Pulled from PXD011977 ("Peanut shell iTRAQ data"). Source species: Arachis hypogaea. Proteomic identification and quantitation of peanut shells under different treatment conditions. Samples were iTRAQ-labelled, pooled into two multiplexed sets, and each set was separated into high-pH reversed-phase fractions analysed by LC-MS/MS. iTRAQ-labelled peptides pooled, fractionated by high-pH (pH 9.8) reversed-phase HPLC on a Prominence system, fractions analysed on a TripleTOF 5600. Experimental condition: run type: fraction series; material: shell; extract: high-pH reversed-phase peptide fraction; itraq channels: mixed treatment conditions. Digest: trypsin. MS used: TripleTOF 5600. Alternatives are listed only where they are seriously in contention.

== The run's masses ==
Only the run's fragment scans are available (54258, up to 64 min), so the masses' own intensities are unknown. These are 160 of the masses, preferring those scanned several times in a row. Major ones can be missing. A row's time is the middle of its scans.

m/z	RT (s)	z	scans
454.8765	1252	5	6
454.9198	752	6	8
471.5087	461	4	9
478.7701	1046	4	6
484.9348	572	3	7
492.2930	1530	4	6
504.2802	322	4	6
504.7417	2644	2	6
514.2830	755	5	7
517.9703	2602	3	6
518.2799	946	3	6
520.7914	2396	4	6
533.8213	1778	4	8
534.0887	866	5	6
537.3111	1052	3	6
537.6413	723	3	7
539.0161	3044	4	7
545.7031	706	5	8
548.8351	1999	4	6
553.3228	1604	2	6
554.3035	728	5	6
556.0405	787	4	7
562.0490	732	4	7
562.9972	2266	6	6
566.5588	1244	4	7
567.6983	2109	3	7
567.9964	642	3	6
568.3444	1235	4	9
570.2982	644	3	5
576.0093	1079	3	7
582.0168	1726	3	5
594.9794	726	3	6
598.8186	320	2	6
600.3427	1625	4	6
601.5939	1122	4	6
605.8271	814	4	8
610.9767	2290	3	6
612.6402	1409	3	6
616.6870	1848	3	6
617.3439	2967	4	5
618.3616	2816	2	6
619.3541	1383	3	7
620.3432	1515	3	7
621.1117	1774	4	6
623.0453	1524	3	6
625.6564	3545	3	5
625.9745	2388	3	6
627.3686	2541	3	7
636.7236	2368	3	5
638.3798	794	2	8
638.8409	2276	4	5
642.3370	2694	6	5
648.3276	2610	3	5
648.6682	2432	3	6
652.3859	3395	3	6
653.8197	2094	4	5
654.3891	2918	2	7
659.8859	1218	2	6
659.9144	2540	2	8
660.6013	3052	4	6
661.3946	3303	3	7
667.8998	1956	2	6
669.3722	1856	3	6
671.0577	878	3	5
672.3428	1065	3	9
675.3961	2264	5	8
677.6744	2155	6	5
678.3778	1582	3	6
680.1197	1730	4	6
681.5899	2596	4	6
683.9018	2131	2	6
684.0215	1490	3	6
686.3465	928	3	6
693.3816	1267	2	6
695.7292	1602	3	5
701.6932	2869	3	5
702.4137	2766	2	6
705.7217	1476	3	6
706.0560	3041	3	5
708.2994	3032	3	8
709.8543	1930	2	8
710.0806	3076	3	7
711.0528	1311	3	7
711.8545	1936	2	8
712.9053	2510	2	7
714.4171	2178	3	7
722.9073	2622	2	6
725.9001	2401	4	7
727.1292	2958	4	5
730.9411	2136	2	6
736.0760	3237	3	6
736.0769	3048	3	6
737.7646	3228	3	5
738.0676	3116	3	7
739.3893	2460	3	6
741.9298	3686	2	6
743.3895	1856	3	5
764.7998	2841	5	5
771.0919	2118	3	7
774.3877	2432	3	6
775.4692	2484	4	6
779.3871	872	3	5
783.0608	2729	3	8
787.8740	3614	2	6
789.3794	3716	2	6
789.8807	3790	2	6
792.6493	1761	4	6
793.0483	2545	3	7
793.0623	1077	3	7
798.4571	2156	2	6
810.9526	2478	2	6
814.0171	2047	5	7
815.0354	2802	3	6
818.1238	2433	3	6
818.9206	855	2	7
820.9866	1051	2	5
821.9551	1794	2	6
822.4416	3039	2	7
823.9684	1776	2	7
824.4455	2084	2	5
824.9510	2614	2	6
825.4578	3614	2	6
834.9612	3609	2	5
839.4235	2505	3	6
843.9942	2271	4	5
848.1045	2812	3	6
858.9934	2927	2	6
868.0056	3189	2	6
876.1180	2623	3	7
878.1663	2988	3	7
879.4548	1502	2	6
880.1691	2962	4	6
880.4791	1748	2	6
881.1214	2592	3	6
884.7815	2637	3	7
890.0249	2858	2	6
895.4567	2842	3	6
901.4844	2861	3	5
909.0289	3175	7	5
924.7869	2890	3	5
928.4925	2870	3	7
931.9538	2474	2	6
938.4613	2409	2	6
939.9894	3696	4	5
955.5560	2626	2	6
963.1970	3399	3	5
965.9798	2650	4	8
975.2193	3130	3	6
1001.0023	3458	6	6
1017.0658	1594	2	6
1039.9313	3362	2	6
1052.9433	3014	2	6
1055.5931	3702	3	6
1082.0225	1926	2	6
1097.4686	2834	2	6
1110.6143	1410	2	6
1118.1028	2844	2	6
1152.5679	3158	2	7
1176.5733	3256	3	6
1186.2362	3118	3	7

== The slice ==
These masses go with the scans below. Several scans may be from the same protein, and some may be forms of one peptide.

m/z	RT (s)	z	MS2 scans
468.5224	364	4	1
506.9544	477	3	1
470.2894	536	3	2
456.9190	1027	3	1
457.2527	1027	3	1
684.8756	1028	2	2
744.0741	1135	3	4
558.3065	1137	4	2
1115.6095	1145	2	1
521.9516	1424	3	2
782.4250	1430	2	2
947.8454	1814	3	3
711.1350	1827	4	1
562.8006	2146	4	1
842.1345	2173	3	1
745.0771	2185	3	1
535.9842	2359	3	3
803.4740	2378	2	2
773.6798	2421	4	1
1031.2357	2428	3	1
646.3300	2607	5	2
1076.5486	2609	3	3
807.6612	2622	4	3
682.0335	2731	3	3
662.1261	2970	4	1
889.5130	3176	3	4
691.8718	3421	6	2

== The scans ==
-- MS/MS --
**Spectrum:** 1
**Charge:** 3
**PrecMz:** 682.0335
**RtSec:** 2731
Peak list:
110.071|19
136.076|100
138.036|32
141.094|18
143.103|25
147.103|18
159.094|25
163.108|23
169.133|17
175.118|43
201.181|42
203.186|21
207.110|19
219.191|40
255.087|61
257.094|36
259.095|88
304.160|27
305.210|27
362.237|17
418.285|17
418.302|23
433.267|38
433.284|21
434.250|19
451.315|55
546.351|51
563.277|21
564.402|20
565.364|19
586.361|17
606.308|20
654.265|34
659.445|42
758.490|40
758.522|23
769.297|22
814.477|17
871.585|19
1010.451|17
Call: [iTRAQ8plex]-QILVIYAAVN[Deamidated]GFC[Carbamidomethyl]DR (99%)
Peak annotations: immonium Y (136.076), y1 (175.118), intact tag (305.210), b1 (433.267), b2 (546.351), y5 (654.265), b3 (659.445), b4 (758.522), y6 (769.297), b5 (871.585), y9 (1010.451)

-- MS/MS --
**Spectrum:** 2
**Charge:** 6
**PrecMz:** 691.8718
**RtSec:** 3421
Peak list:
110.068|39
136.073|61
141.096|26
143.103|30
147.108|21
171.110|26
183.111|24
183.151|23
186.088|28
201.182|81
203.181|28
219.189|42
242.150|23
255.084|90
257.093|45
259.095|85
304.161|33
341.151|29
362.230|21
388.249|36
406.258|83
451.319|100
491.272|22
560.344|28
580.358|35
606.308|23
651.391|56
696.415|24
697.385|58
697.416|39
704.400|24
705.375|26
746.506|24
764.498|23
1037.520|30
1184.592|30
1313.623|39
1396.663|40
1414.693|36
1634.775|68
Call: [iTRAQ8plex]-TPGHPENFETYGVEVTTGPLGQGIANAVGLALAEK[iTRAQ8plex] (90%)
Peak annotations: immonium H (110.068), immonium Y (136.073), int LG (171.110), int GQ (186.088), int GIA (242.150), b1 (406.258), y1 (451.319), b3 (560.344), y2 (580.358), y3 (651.391), b4 (697.385), b7 (1037.520), b8 (1184.592), b9 (1313.623), b10-H2O (1396.663), b10 (1414.693), b12 (1634.775)

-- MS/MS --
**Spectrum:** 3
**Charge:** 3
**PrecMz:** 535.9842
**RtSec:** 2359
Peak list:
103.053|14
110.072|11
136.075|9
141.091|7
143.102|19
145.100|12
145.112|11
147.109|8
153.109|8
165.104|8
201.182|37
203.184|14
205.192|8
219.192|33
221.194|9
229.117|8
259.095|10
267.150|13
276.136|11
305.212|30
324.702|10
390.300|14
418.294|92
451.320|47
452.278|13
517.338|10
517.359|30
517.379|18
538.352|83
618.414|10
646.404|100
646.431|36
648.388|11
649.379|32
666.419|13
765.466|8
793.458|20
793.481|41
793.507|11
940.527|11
Call: [iTRAQ8plex]-IVEFFQSK[iTRAQ8plex] (99%)
Peak annotations: int VE (229.117), int FQ (276.136), intact tag (305.212), y3-H2O^2 (324.702), a1 (390.300), b1 (418.294), y1 (451.320), b2 (517.359), y2 (538.352), a3 (618.414), b3 (646.404), y3-H2O (648.388), y3-NH3 (649.379), y3 (666.419), b4 (793.481), b5 (940.527)

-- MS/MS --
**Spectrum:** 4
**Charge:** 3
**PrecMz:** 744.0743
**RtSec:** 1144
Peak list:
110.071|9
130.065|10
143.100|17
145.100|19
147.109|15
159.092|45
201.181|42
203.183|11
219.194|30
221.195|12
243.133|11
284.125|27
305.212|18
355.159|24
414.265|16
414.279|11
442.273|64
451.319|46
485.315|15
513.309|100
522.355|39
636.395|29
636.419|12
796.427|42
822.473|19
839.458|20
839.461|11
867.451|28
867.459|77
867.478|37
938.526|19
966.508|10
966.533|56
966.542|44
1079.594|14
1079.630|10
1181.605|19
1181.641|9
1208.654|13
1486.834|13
Call: [iTRAQ8plex]-HAPEGAVLEAEWNAK[iTRAQ8plex] (99%)
Peak annotations: immonium H (110.071), immonium W (159.092), int LE (243.133), int PEG (284.125), intact tag (305.212), int APEG (355.159), a1 (414.279), b1 (442.273), y1 (451.319), a2 (485.315), b2 (513.309), y2 (522.355), y3 (636.395), b5 (796.427), y4 (822.473), b6 (867.459), b7 (966.533), b8 (1079.630), b9 (1208.654)

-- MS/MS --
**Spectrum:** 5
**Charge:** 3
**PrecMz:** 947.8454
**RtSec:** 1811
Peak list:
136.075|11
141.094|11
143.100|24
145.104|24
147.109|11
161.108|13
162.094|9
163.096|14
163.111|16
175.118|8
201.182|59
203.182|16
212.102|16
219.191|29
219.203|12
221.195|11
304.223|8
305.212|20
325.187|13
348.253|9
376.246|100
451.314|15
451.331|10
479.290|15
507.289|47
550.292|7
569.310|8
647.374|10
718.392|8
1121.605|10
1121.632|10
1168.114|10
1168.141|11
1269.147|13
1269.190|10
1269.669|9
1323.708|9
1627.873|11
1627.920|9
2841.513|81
Call: [iTRAQ8plex]-AMPNILMLRPADGNETAGAYK[iTRAQ8plex] (90%)
Peak annotations: immonium Y (136.075), intact tag (305.212), int PNI (325.187), a1 (348.253), b1 (376.246), y1 (451.314), a2 (479.290), b2 (507.289), int PNILM (569.310), b4 (718.392), y19^2 (1168.114), b12 (1627.920), parent (2841.513)

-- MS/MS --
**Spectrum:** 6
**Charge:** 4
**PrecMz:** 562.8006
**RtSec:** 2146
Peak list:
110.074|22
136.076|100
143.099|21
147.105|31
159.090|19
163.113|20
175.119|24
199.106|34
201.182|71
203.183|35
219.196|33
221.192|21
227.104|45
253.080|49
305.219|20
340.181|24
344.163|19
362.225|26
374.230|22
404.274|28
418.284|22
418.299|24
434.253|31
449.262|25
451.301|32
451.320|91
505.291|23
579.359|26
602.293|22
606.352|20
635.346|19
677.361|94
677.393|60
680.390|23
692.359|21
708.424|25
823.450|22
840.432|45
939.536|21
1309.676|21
Call: [iTRAQ8plex]-GSIDYVPELFDEQK[iTRAQ8plex] (90%)
Peak annotations: immonium Y (136.076), b2 (449.262), y1 (451.320), y3 (708.424), y4 (823.450), b5 (840.432), y8 (1309.676)

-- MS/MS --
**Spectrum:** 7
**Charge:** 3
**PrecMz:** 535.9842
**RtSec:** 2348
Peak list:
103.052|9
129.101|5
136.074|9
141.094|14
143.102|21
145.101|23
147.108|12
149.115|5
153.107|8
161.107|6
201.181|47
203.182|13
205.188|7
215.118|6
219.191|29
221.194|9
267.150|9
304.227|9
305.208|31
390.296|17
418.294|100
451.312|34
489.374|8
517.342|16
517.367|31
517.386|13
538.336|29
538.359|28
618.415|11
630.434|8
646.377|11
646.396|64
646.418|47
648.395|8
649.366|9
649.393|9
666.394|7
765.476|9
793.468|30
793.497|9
The same precursor as scan 3 and at about the same time. Shared peaks include that scan's b1, b2, b3, b4, y1 and y2.
Call: [iTRAQ8plex]-IVEFFQSK[iTRAQ8plex] (99%)
Peak annotations: a1 (390.296), b1 (418.294), y1 (451.312), a2 (489.374), b2 (517.367), y2 (538.359), a3 (618.415), b3 (646.418), y3-H2O (648.395), y3-NH3 (649.393), a4 (765.476), b4 (793.468)

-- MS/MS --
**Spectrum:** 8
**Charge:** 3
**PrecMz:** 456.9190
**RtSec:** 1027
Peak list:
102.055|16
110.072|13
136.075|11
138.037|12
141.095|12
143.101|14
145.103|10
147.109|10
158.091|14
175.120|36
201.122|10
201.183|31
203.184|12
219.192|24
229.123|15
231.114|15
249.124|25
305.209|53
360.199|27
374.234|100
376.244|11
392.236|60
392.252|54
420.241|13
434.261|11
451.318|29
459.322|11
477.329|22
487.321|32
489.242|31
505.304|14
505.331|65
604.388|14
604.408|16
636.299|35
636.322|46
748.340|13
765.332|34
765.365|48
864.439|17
Call: [iTRAQ8plex]-SIVEFENAR (99%)
Peak annotations: immonium E (102.055), y1-NH3 (158.091), y1 (175.120), y3 (360.199), b1 (392.252), a2 (477.329), b2-H2O (487.321), y4 (489.242), b2 (505.331), b3 (604.388), y5 (636.299), y6-NH3 (748.340), y6 (765.365)

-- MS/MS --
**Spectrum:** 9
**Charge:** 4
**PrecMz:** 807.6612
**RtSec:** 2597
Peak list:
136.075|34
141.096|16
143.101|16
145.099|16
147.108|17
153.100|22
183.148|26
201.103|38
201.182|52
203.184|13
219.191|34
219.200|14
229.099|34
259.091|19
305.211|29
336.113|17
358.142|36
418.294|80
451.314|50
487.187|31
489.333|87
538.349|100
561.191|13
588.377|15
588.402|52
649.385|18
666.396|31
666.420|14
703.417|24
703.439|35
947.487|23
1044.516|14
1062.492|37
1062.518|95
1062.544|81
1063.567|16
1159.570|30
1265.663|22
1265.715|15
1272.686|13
Call: [iTRAQ8plex]-LAVDEDDPLAGNYGDIPMEELQSK[iTRAQ8plex] (99%)
Peak annotations: immonium Y (136.075), int PM-CO (201.103), int PM (229.099), int EE (259.091), intact tag (305.211), int PME (358.142), b1 (418.294), y1 (451.314), int PMEE (487.187), b2 (489.333), y2 (538.349), b3 (588.402), y3-NH3 (649.385), b4 (703.439), b6 (947.487), b7-H2O (1044.516), b7 (1062.518), b8 (1159.570), y8 (1265.663)

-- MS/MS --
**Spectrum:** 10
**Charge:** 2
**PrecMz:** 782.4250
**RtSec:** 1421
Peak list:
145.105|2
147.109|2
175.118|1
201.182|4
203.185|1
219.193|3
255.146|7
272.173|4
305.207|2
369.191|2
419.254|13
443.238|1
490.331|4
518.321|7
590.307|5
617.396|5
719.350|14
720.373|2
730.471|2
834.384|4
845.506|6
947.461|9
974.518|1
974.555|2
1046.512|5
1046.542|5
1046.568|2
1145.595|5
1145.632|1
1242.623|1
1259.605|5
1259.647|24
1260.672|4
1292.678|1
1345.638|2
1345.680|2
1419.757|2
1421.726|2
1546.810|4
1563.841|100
Call: [iTRAQ8plex]-NVVLDEFGNPR (99%)
Peak annotations: y1 (175.118), y2-NH3 (255.146), y2 (272.173), y3-NH3 (369.191), b1 (419.254), y4 (443.238), a2 (490.331), b2 (518.321), y5 (590.307), b3 (617.396), y6 (719.350), b4 (730.471), y7 (834.384), b5 (845.506), y8 (947.461), b6 (974.555), y9 (1046.512), y10 (1145.595), b9 (1292.678), parent (1563.841)

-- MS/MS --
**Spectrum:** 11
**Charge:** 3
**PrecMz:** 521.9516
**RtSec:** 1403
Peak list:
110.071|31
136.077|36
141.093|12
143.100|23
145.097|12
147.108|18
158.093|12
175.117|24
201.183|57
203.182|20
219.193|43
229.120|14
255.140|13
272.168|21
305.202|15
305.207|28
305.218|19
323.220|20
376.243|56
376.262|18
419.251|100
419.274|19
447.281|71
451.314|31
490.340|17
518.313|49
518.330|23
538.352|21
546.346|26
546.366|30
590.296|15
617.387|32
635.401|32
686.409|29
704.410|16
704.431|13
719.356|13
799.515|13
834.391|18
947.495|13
Same neutral mass as scan 10, in a different charge state and at about the same time. Recurring here: scan 10's b1, b2, b3, y1, y2, y5 and y6.
Call: [iTRAQ8plex]-NVVLDEFGNPR (99%)
Peak annotations: y1-NH3 (158.093), y1 (175.117), y2-NH3 (255.140), y2 (272.168), intact tag (305.207), b1 (419.251), b2 (518.330), y5 (590.296), b3 (617.387), y6 (719.356)

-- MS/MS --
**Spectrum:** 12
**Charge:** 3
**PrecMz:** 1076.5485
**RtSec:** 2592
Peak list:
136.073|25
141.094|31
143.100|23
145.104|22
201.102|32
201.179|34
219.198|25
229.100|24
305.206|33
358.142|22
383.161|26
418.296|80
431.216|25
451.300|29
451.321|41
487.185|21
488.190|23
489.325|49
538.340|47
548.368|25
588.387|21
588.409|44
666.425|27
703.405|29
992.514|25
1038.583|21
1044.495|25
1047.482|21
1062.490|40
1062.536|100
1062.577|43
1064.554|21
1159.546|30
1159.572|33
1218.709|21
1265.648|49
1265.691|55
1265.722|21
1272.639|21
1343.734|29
The same neutral mass as scan 9, in a different charge state and at about the same time. Recurring here: that scan's b1, b2, b3, b7, b8, y1, y2 and y8.
Call: [iTRAQ8plex]-LAVDEDDPLAGNYGDIPMEELQSK[iTRAQ8plex] (90%)
Peak annotations: immonium Y (136.073), int PME (358.142), b1 (418.296), y1 (451.321), int PMEE (487.185), b2 (489.325), y2 (538.340), b3 (588.409), b7-H2O (1044.495), b7 (1062.536), b8 (1159.572), y8 (1265.691), b9 (1272.639)

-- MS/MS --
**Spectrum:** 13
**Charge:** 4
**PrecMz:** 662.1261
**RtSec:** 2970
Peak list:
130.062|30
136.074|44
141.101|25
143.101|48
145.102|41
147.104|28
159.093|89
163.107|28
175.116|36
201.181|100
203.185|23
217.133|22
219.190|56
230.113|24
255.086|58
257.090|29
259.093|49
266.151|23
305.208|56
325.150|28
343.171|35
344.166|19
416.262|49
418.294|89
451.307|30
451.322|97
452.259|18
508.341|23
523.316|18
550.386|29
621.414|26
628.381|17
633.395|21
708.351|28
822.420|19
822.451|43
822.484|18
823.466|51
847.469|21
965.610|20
Call: [iTRAQ8plex]-LFQEN[Deamidated]TPSVVYITNLAVK[iTRAQ8plex] (15%) or [iTRAQ8plex]-LFQENTPSVVYITN[Deamidated]LAVK[iTRAQ8plex] (10%) or [iTRAQ8plex]-LFQENTPSVVYITNLAVK[iTRAQ8plex] with an M+1 precursor (5%)
Peak annotations (top candidate): immonium Y (136.074), intact tag (305.208), y5-NH3^2 (416.262), b1 (418.294), y1 (451.322), y2 (550.386), y3 (621.414), b4 (822.451)

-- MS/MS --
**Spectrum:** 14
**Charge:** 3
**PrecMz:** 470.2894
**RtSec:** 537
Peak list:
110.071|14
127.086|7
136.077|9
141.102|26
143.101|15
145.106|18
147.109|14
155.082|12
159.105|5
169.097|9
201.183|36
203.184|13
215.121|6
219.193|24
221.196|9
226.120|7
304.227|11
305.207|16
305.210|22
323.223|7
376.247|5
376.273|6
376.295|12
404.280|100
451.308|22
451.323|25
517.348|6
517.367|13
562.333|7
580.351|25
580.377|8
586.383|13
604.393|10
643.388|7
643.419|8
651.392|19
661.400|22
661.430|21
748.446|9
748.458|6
Call: none found

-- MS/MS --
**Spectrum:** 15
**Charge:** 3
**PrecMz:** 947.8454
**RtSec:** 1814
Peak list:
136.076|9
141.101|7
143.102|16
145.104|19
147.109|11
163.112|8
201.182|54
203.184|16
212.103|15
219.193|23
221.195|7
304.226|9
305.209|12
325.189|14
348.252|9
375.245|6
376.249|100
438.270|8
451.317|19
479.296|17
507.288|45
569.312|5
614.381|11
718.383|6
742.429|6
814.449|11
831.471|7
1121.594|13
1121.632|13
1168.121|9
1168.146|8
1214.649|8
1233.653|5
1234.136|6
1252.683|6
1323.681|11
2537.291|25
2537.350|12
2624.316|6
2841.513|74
The same precursor as scan 5 and at about the same time. The peaks in common include that scan's b1, b2, b4, y1 and y19^2.
Call: [iTRAQ8plex]-AMPNILMLRPADGNETAGAYK[iTRAQ8plex] (90%)
Peak annotations: immonium Y (136.076), intact tag (305.209), int PNI (325.189), a1 (348.252), b1 (376.249), int PNIL (438.270), y1 (451.317), a2 (479.296), b2 (507.288), int PNILM (569.312), y2 (614.381), b4 (718.383), b12^2 (814.449), b5 (831.471), y19^2 (1168.121), y20^2 (1233.653), parent (2841.513)

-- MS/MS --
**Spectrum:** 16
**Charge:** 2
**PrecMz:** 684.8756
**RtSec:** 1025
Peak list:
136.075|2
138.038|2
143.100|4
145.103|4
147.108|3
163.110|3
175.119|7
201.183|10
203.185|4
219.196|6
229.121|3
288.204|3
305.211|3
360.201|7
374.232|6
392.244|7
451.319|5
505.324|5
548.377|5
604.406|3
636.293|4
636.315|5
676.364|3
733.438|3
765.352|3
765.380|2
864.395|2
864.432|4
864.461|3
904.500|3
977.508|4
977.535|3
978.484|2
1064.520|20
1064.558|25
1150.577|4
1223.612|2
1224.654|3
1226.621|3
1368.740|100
Same neutral mass as scan 8, at another charge and at about the same time. The peaks in common include scan 8's b1, b2, y1, y3 and y6.
Call: [iTRAQ8plex]-SIVEFENAR (99%)
Peak annotations: y1 (175.119), intact tag (305.211), y3 (360.201), b1 (392.244), b2 (505.324), b3 (604.406), y5 (636.315), parent-NH3^2 (676.364), b4 (733.438), y6 (765.352), y7 (864.432), y8 (977.508), parent (1368.740)

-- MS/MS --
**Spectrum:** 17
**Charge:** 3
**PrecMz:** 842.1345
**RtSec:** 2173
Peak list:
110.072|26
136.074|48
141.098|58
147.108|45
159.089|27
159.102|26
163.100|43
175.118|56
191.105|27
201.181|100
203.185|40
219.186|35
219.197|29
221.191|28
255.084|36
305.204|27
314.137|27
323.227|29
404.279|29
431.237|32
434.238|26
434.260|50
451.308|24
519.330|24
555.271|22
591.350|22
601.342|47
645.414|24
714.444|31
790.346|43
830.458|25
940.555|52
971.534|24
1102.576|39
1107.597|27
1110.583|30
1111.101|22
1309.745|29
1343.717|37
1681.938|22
Call: [iTRAQ8plex]-EISK[iTRAQ8plex]DQIMEQLGLGGAAR (99%)
Peak annotations: y3^2 (159.102), y1 (175.118), y5 (431.237), b1 (434.260), b5^2 (591.350), y7 (601.342), y10 (971.534), y11 (1102.576), b6 (1309.745), y13 (1343.717)

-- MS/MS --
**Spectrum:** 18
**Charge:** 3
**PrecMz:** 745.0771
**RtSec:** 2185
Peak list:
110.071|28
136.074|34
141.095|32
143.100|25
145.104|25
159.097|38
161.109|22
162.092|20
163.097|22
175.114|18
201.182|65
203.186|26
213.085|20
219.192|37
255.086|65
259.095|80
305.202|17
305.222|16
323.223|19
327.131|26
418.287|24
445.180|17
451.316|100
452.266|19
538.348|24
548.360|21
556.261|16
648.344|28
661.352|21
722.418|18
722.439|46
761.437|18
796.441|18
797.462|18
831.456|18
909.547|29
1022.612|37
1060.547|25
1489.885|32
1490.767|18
Call: [iTRAQ8plex]-FLSGSLLPDNYPSSK[iTRAQ8plex] (75%)
Peak annotations: immonium Y (136.074), int PDN (327.131), y1 (451.316), y2 (538.348), y4 (722.439), b5 (796.441), b6 (909.547), b7 (1022.612)

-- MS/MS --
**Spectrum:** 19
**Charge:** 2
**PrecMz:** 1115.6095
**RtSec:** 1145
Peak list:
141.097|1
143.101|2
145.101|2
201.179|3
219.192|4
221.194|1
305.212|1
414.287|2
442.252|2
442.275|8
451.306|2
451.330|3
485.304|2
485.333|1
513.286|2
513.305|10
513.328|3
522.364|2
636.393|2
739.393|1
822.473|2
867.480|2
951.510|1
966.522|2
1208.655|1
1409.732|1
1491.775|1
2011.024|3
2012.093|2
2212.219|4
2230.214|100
The same neutral mass as scan 4, at another charge and at about the same time. The peaks in common include scan 4's b1, b2, b6, b7, b9, y2, y3 and y4.
Call: [iTRAQ8plex]-HAPEGAVLEAEWNAK[iTRAQ8plex] (99%)
Peak annotations: intact tag (305.212), b1 (442.275), a2 (485.304), b2 (513.305), y2 (522.364), y3 (636.393), b4 (739.393), y4 (822.473), b6 (867.480), y5 (951.510), b7 (966.522), b9 (1208.655), y11 (1491.775)

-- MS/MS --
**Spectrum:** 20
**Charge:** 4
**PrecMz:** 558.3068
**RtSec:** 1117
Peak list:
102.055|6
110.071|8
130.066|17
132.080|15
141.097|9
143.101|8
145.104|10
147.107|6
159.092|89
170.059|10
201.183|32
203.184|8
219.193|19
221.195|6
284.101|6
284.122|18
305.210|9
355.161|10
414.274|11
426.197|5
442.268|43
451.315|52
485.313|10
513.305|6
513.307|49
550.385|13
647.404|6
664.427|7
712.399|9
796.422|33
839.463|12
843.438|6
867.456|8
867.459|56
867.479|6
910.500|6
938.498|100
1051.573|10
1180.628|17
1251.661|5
Call: [iTRAQ8plex]-HAPEGAALEAEWNVK[iTRAQ8plex] (99%)
Peak annotations: immonium E (102.055), immonium H (110.071), immonium W (159.092), int PEG (284.122), intact tag (305.210), int APEG (355.161), a1 (414.274), int PEGAA (426.197), b1 (442.268), y1 (451.315), a2 (485.313), b2 (513.307), y2 (550.385), y3-NH3 (647.404), y3 (664.427), b5 (796.422), a6 (839.463), b6 (867.459), a7 (910.500), b7 (938.498), b8 (1051.573), b9 (1180.628), b10 (1251.661)

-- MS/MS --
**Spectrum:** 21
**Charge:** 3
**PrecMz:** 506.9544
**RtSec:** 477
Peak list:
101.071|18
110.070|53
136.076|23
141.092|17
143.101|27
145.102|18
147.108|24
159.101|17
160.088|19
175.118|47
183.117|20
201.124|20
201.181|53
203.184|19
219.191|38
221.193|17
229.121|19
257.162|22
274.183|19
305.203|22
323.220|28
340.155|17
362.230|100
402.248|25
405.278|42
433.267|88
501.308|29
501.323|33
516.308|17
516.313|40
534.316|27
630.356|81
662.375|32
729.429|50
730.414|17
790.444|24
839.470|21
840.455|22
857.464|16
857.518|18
Call: [iTRAQ8plex]-GATQQVEVQVR (99%)
Peak annotations: immonium Q (101.071), y1 (175.118), y2-NH3 (257.162), y2 (274.183), b1 (362.230), y3 (402.248), a2 (405.278), b2 (433.267), y4 (501.308), b3-H2O (516.308), b3 (534.316), y5 (630.356), b4 (662.375), y6 (729.429), b5 (790.444), y7-H2O (839.470), y7-NH3 (840.455), y7 (857.464)

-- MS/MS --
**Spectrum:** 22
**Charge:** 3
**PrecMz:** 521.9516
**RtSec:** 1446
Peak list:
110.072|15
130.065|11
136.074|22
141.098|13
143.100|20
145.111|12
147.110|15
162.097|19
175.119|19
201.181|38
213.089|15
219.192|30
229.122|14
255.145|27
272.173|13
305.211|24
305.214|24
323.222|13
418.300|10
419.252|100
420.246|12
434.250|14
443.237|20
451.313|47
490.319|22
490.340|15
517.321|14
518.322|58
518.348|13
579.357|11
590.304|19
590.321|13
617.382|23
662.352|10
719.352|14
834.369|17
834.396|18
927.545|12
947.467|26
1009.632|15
The same precursor as scan 11. Shared peaks include that scan's b1, b2, b3, y1, y2, y5 and y6.
Call: [iTRAQ8plex]-NVVLDEFGNPR (99%)
Peak annotations: y1 (175.119), y2-NH3 (255.145), y2 (272.173), intact tag (305.214), b1 (419.252), y4 (443.237), b2 (518.322), y5 (590.304), b3 (617.382), y6 (719.352), y7 (834.369), y8 (947.467)

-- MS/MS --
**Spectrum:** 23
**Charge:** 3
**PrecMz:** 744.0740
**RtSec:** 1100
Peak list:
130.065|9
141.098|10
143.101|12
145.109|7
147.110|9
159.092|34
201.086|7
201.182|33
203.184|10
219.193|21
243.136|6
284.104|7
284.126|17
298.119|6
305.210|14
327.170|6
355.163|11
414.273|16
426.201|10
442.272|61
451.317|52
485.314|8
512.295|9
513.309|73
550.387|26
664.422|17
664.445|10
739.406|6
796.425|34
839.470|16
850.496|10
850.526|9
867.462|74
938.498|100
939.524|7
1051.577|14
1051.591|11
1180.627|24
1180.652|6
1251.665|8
The same neutral mass as scan 20, at another charge and at about the same time. Recurring here: that scan's b5, b6, b7, b8, b9, b10, y1 and y2.
Call: [iTRAQ8plex]-HAPEGAALEAEWNVK[iTRAQ8plex] (99%)
Peak annotations: immonium W (159.092), int EA (201.086), int LE (243.136), int PEG (284.126), int APEG (355.163), a1 (414.273), int PEGAA (426.201), b1 (442.272), y1 (451.317), a2 (485.314), b2 (513.309), y2 (550.387), b4 (739.406), b5 (796.425), a6 (839.470), b6 (867.462), b7 (938.498), b8 (1051.591), b9 (1180.627), b10 (1251.665)

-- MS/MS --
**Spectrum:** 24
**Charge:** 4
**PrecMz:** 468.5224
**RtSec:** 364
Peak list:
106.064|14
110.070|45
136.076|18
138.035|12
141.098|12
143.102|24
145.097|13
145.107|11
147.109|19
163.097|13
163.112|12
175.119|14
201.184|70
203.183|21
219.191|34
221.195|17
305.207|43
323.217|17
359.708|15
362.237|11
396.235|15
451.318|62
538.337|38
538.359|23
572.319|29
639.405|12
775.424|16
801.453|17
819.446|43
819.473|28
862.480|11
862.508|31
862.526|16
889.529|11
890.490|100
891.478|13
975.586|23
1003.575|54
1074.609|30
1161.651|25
Call: [iTRAQ8plex]-RQETAIASATSK[iTRAQ8plex] (98%)
Peak annotations: b3^2 (359.708), y1 (451.318), y2 (538.359), b8-H2O^2 (572.319), y3 (639.405), b4-H2O (801.453), b4 (819.473), a5 (862.508), b5 (890.490), a6 (975.586), b6 (1003.575), b7 (1074.609), b8 (1161.651)

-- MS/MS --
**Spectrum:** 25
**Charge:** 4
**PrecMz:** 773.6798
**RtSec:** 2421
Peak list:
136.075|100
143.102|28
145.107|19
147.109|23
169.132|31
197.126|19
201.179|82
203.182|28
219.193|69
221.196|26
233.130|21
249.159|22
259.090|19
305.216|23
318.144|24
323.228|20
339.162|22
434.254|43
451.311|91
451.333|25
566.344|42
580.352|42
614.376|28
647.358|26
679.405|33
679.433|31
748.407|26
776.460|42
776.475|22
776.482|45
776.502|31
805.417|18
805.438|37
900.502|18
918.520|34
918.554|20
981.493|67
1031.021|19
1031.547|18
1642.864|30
Call: [iTRAQ8plex]-ELEEK[iTRAQ8plex]EEFFDGVIAAPVEK[iTRAQ8plex] (99%)
Peak annotations: b1 (434.254), y1 (451.311), y2 (580.352), y3 (679.433), b7^2 (748.407), y4 (776.482), b4 (805.417), y6 (918.554), b11^2 (981.493), b12^2 (1031.021), b8 (1642.864)

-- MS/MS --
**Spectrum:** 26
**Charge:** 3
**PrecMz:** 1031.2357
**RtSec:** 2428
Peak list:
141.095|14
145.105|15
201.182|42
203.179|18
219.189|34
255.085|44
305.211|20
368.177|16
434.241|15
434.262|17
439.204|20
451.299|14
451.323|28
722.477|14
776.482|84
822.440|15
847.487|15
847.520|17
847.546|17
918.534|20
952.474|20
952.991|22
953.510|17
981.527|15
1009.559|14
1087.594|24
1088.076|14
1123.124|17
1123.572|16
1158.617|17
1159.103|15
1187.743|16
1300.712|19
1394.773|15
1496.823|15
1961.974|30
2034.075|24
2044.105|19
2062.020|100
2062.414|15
Same neutral mass as scan 25, at another charge and at about the same time. Recurring here: that scan's b1, y1 and y4.
Call: [iTRAQ8plex]-ELEEK[iTRAQ8plex]EEFFDGVIAAPVEK[iTRAQ8plex] (90%)
Peak annotations: intact tag (305.211), b1 (434.262), y1 (451.323), y4 (776.482), y5 (847.520), b10^2 (952.991), b13^2 (1087.594), b15^2 (1158.617), y9 (1187.743), b11 (1961.974)

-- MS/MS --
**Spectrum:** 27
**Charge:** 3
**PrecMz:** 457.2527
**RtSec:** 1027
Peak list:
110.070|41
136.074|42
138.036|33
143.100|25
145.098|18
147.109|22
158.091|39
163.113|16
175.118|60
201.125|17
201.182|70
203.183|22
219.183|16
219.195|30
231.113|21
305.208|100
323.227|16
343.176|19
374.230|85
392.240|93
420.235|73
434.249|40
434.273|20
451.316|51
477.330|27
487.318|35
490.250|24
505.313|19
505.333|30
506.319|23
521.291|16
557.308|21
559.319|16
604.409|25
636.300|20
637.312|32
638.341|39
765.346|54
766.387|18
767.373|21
Call: [iTRAQ8plex]-SIVEFENAR with an M+1 precursor (99%)
Peak annotations: y1-NH3 (158.091), y1 (175.118), intact tag (305.208), y3-NH3 (343.176), b1 (392.240), a2 (477.330), b2-H2O (487.318), b2 (505.333), y5 (636.300), y6 (765.346)

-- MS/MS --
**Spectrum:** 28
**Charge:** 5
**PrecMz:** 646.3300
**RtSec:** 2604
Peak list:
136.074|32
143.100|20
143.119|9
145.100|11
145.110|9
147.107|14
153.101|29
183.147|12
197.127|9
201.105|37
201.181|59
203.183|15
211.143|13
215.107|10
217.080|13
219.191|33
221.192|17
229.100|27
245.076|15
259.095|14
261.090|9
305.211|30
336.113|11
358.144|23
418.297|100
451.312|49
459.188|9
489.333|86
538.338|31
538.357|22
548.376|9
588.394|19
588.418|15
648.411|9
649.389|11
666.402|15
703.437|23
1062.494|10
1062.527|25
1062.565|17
The same neutral mass as scan 9, in a different charge state and at about the same time. The peaks in common include that scan's b1, b2, b3, b4, b7, y1 and y2.
Call: [iTRAQ8plex]-LAVDEDDPLAGNYGDIPMEELQSK[iTRAQ8plex] (90%)
Peak annotations: immonium Y (136.074), int PL-CO (183.147), int PM-CO (201.105), int PL (211.143), int DE-CO (217.080), int PM (229.100), int DE (245.076), int EE (259.095), int ME (261.090), intact tag (305.211), int PME (358.144), b1 (418.297), y1 (451.312), b2 (489.333), y2 (538.357), b3 (588.394), y3-NH3 (649.389), y3 (666.402), b4 (703.437), b7 (1062.527)

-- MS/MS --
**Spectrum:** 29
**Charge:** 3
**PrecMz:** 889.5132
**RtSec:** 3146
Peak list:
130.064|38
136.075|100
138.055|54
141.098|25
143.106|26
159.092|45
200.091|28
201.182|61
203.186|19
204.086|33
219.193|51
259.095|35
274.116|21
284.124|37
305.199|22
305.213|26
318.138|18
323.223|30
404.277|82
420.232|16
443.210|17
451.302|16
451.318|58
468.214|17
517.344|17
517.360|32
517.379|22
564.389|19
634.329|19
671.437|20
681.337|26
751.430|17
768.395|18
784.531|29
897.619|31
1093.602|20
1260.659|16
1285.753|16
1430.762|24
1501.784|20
Call: [iTRAQ8plex]-VLPGLIGGSADLASSN[Deamidated]MTLLK[iTRAQ8plex] (20%) or [iTRAQ8plex]-VLPGLLGGSADLASSN[Deamidated]MTLLK[iTRAQ8plex] (20%) or [iTRAQ8plex]-VLPGLIGGSADLASSNMTLLK[iTRAQ8plex] with an M+1 precursor (20%)
Peak annotations (top candidate): intact tag (305.213), b1 (404.277), y1 (451.318), b2 (517.360), b4 (671.437), b5 (784.531), b6 (897.619), y7-H2O (1093.602)

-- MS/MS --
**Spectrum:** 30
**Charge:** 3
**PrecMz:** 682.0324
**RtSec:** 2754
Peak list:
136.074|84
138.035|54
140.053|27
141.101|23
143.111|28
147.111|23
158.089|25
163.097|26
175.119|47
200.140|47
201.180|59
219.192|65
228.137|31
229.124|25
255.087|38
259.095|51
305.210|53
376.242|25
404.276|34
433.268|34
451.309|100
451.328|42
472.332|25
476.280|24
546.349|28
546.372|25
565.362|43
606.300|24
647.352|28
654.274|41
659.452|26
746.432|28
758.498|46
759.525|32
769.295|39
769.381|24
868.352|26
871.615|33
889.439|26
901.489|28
The same precursor as scan 1 and at about the same time. Recurring here: scan 1's b1, b2, b3, y1, y5 and y6.
Call: [iTRAQ8plex]-QILVIYAAVN[Deamidated]GFC[Carbamidomethyl]DR (99%)
Peak annotations: immonium Y (136.074), y1-NH3 (158.089), y1 (175.119), intact tag (305.210), b1 (433.268), b2 (546.349), y5 (654.274), b3 (659.452), b4 (758.498), y6 (769.295), y7 (868.352)

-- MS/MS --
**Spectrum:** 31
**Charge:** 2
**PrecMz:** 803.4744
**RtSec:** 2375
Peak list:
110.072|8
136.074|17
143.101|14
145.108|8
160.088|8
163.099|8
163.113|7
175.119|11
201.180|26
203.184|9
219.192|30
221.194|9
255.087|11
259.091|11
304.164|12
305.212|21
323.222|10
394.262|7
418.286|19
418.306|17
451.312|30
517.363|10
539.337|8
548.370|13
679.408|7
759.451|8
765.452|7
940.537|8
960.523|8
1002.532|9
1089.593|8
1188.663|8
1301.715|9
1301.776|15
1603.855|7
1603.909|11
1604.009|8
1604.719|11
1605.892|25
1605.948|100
The same neutral mass as scan 3, at another charge and at about the same time. The peaks in common include scan 3's b2, b5 and y1.
Call: [iTRAQ8plex]-IVEFFQSK[iTRAQ8plex] (90%)
Peak annotations: intact tag (305.212), y1 (451.312), b2 (517.363), b5 (940.537), y6 (1089.593), y7 (1188.663), parent (1605.948)

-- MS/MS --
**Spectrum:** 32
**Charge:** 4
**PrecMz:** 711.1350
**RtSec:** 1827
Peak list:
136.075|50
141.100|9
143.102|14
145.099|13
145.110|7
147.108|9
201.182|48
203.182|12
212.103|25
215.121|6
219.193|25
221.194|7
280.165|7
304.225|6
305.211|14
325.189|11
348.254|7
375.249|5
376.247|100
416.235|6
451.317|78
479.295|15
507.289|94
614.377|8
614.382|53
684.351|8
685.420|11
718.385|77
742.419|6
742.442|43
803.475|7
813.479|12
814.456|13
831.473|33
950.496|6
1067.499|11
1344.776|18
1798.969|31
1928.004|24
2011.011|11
Same neutral mass as scan 5, at another charge and at about the same time. Shared peaks include that scan's b1, b2, b4 and y1.
Call: [iTRAQ8plex]-AMPNILMLRPADGNETAGAYK[iTRAQ8plex] (99%)
Peak annotations: immonium Y (136.075), int PN (212.103), intact tag (305.211), int PNI (325.189), a1 (348.254), b1 (376.247), y1 (451.317), a2 (479.295), b2 (507.289), y2 (614.382), y3 (685.420), b4 (718.385), y4 (742.442), a5 (803.475), y5 (813.479), b12^2 (814.456), b5 (831.473), b9 (1344.776), b14 (1798.969), b15 (1928.004)

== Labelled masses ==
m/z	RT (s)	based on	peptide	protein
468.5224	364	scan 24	[iTRAQ8plex]-RQETAIASATSK[iTRAQ8plex]	aspartate--tRNA ligase (A0A445CWQ9)
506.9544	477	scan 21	[iTRAQ8plex]-GATQQVEVQVR	aspartate--tRNA ligase (A0A445CWQ9)
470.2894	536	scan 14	unknown	-
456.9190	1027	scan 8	[iTRAQ8plex]-SIVEFENAR	RuBisCO large subunit-binding protein subunit alpha (A0A445E4X3)
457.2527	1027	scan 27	[iTRAQ8plex]-SIVEFENAR with an M+1 precursor	RuBisCO large subunit-binding protein subunit alpha (A0A445E4X3)
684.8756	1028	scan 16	[iTRAQ8plex]-SIVEFENAR	RuBisCO large subunit-binding protein subunit alpha (A0A445E4X3)
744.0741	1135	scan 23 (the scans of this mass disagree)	[iTRAQ8plex]-HAPEGAALEAEWNVK[iTRAQ8plex]	a variant or close relative of transketolase (A0A444XUY6)
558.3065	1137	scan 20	[iTRAQ8plex]-HAPEGAALEAEWNVK[iTRAQ8plex]	a variant or close relative of transketolase (A0A444XUY6)
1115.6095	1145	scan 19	[iTRAQ8plex]-HAPEGAVLEAEWNAK[iTRAQ8plex]	transketolase (A0A444XUY6)
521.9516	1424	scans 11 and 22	[iTRAQ8plex]-NVVLDEFGNPR	RuBisCO large subunit-binding protein subunit alpha (A0A445E4X3)
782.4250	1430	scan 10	[iTRAQ8plex]-NVVLDEFGNPR	RuBisCO large subunit-binding protein subunit alpha (A0A445E4X3)
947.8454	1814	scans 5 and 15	[iTRAQ8plex]-AMPNILMLRPADGNETAGAYK[iTRAQ8plex]	transketolase (A0A444XUY6)
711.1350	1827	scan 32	[iTRAQ8plex]-AMPNILMLRPADGNETAGAYK[iTRAQ8plex]	transketolase (A0A444XUY6)
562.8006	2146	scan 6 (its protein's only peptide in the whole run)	[iTRAQ8plex]-GSIDYVPELFDEQK[iTRAQ8plex]	MSP domain-containing protein (A0A445DRH8) (rests on one peptide)
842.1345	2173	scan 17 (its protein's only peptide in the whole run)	[iTRAQ8plex]-EISK[iTRAQ8plex]DQIMEQLGLGGAAR	Protein transport protein SEC23 (A0A444ZRY2) (rests on one peptide)
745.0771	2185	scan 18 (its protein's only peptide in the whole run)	[iTRAQ8plex]-FLSGSLLPDNYPSSK[iTRAQ8plex] (uncertain)	Protein kinase domain-containing protein (A0A444YZ99), if the peptide is right (rests on one peptide)
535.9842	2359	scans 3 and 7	[iTRAQ8plex]-IVEFFQSK[iTRAQ8plex]	Chi
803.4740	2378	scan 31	[iTRAQ8plex]-IVEFFQSK[iTRAQ8plex]	Chi
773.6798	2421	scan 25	[iTRAQ8plex]-ELEEK[iTRAQ8plex]EEFFDGVIAAPVEK[iTRAQ8plex]	Chi
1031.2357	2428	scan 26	[iTRAQ8plex]-ELEEK[iTRAQ8plex]EEFFDGVIAAPVEK[iTRAQ8plex]	Chi
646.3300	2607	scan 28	[iTRAQ8plex]-LAVDEDDPLAGNYGDIPMEELQSK[iTRAQ8plex]	aspartate--tRNA ligase (A0A445CWQ9)
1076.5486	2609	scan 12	[iTRAQ8plex]-LAVDEDDPLAGNYGDIPMEELQSK[iTRAQ8plex]	aspartate--tRNA ligase (A0A445CWQ9)
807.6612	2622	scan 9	[iTRAQ8plex]-LAVDEDDPLAGNYGDIPMEELQSK[iTRAQ8plex]	aspartate--tRNA ligase (A0A445CWQ9)
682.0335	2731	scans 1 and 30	[iTRAQ8plex]-QILVIYAAVN[Deamidated]GFC[Carbamidomethyl]DR	atp1
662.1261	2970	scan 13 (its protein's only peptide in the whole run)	[iTRAQ8plex]-LFQEN[Deamidated]TPSVVYITNLAVK[iTRAQ8plex] (only a guess)	PDZ domain-containing protein (A0A445D108), if the peptide is right (rests on one peptide)
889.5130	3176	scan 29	[iTRAQ8plex]-VLPGLIGGSADLASSN[Deamidated]MTLLK[iTRAQ8plex] (only a guess)	transketolase (A0A444XUY6), if the peptide is right
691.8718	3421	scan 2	[iTRAQ8plex]-TPGHPENFETYGVEVTTGPLGQGIANAVGLALAEK[iTRAQ8plex]	transketolase (A0A444XUY6)

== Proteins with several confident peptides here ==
- Scans 2, 4, 5, 15, 19, 20, 23 and 32: 4 peptides of transketolase (Ahy_B09g099515, A0A444XUY6) or of its close relatives. Scan 29 may belong here too.
- Scans 3, 7, 25, 26 and 31: 2 peptides of Chalcone-flavonone isomerase family protein (Chi, G3LT02). These scans cover residues 67-85 and 129-136 of its 209 residues.
- Scans 8, 10, 11, 16, 22 and 27: 2 peptides of RuBisCO large subunit-binding protein subunit alpha (Ahy_A03g016918, A0A445E4X3). These scans cover residues 154-164 and 327-335 of its 658 residues.
- Scans 9, 12, 21, 24 and 28: 3 peptides of aspartate--tRNA ligase (Ahy_A06g030553, A0A445CWQ9). These scans cover residues 41-76 and 170-180 of its 546 residues.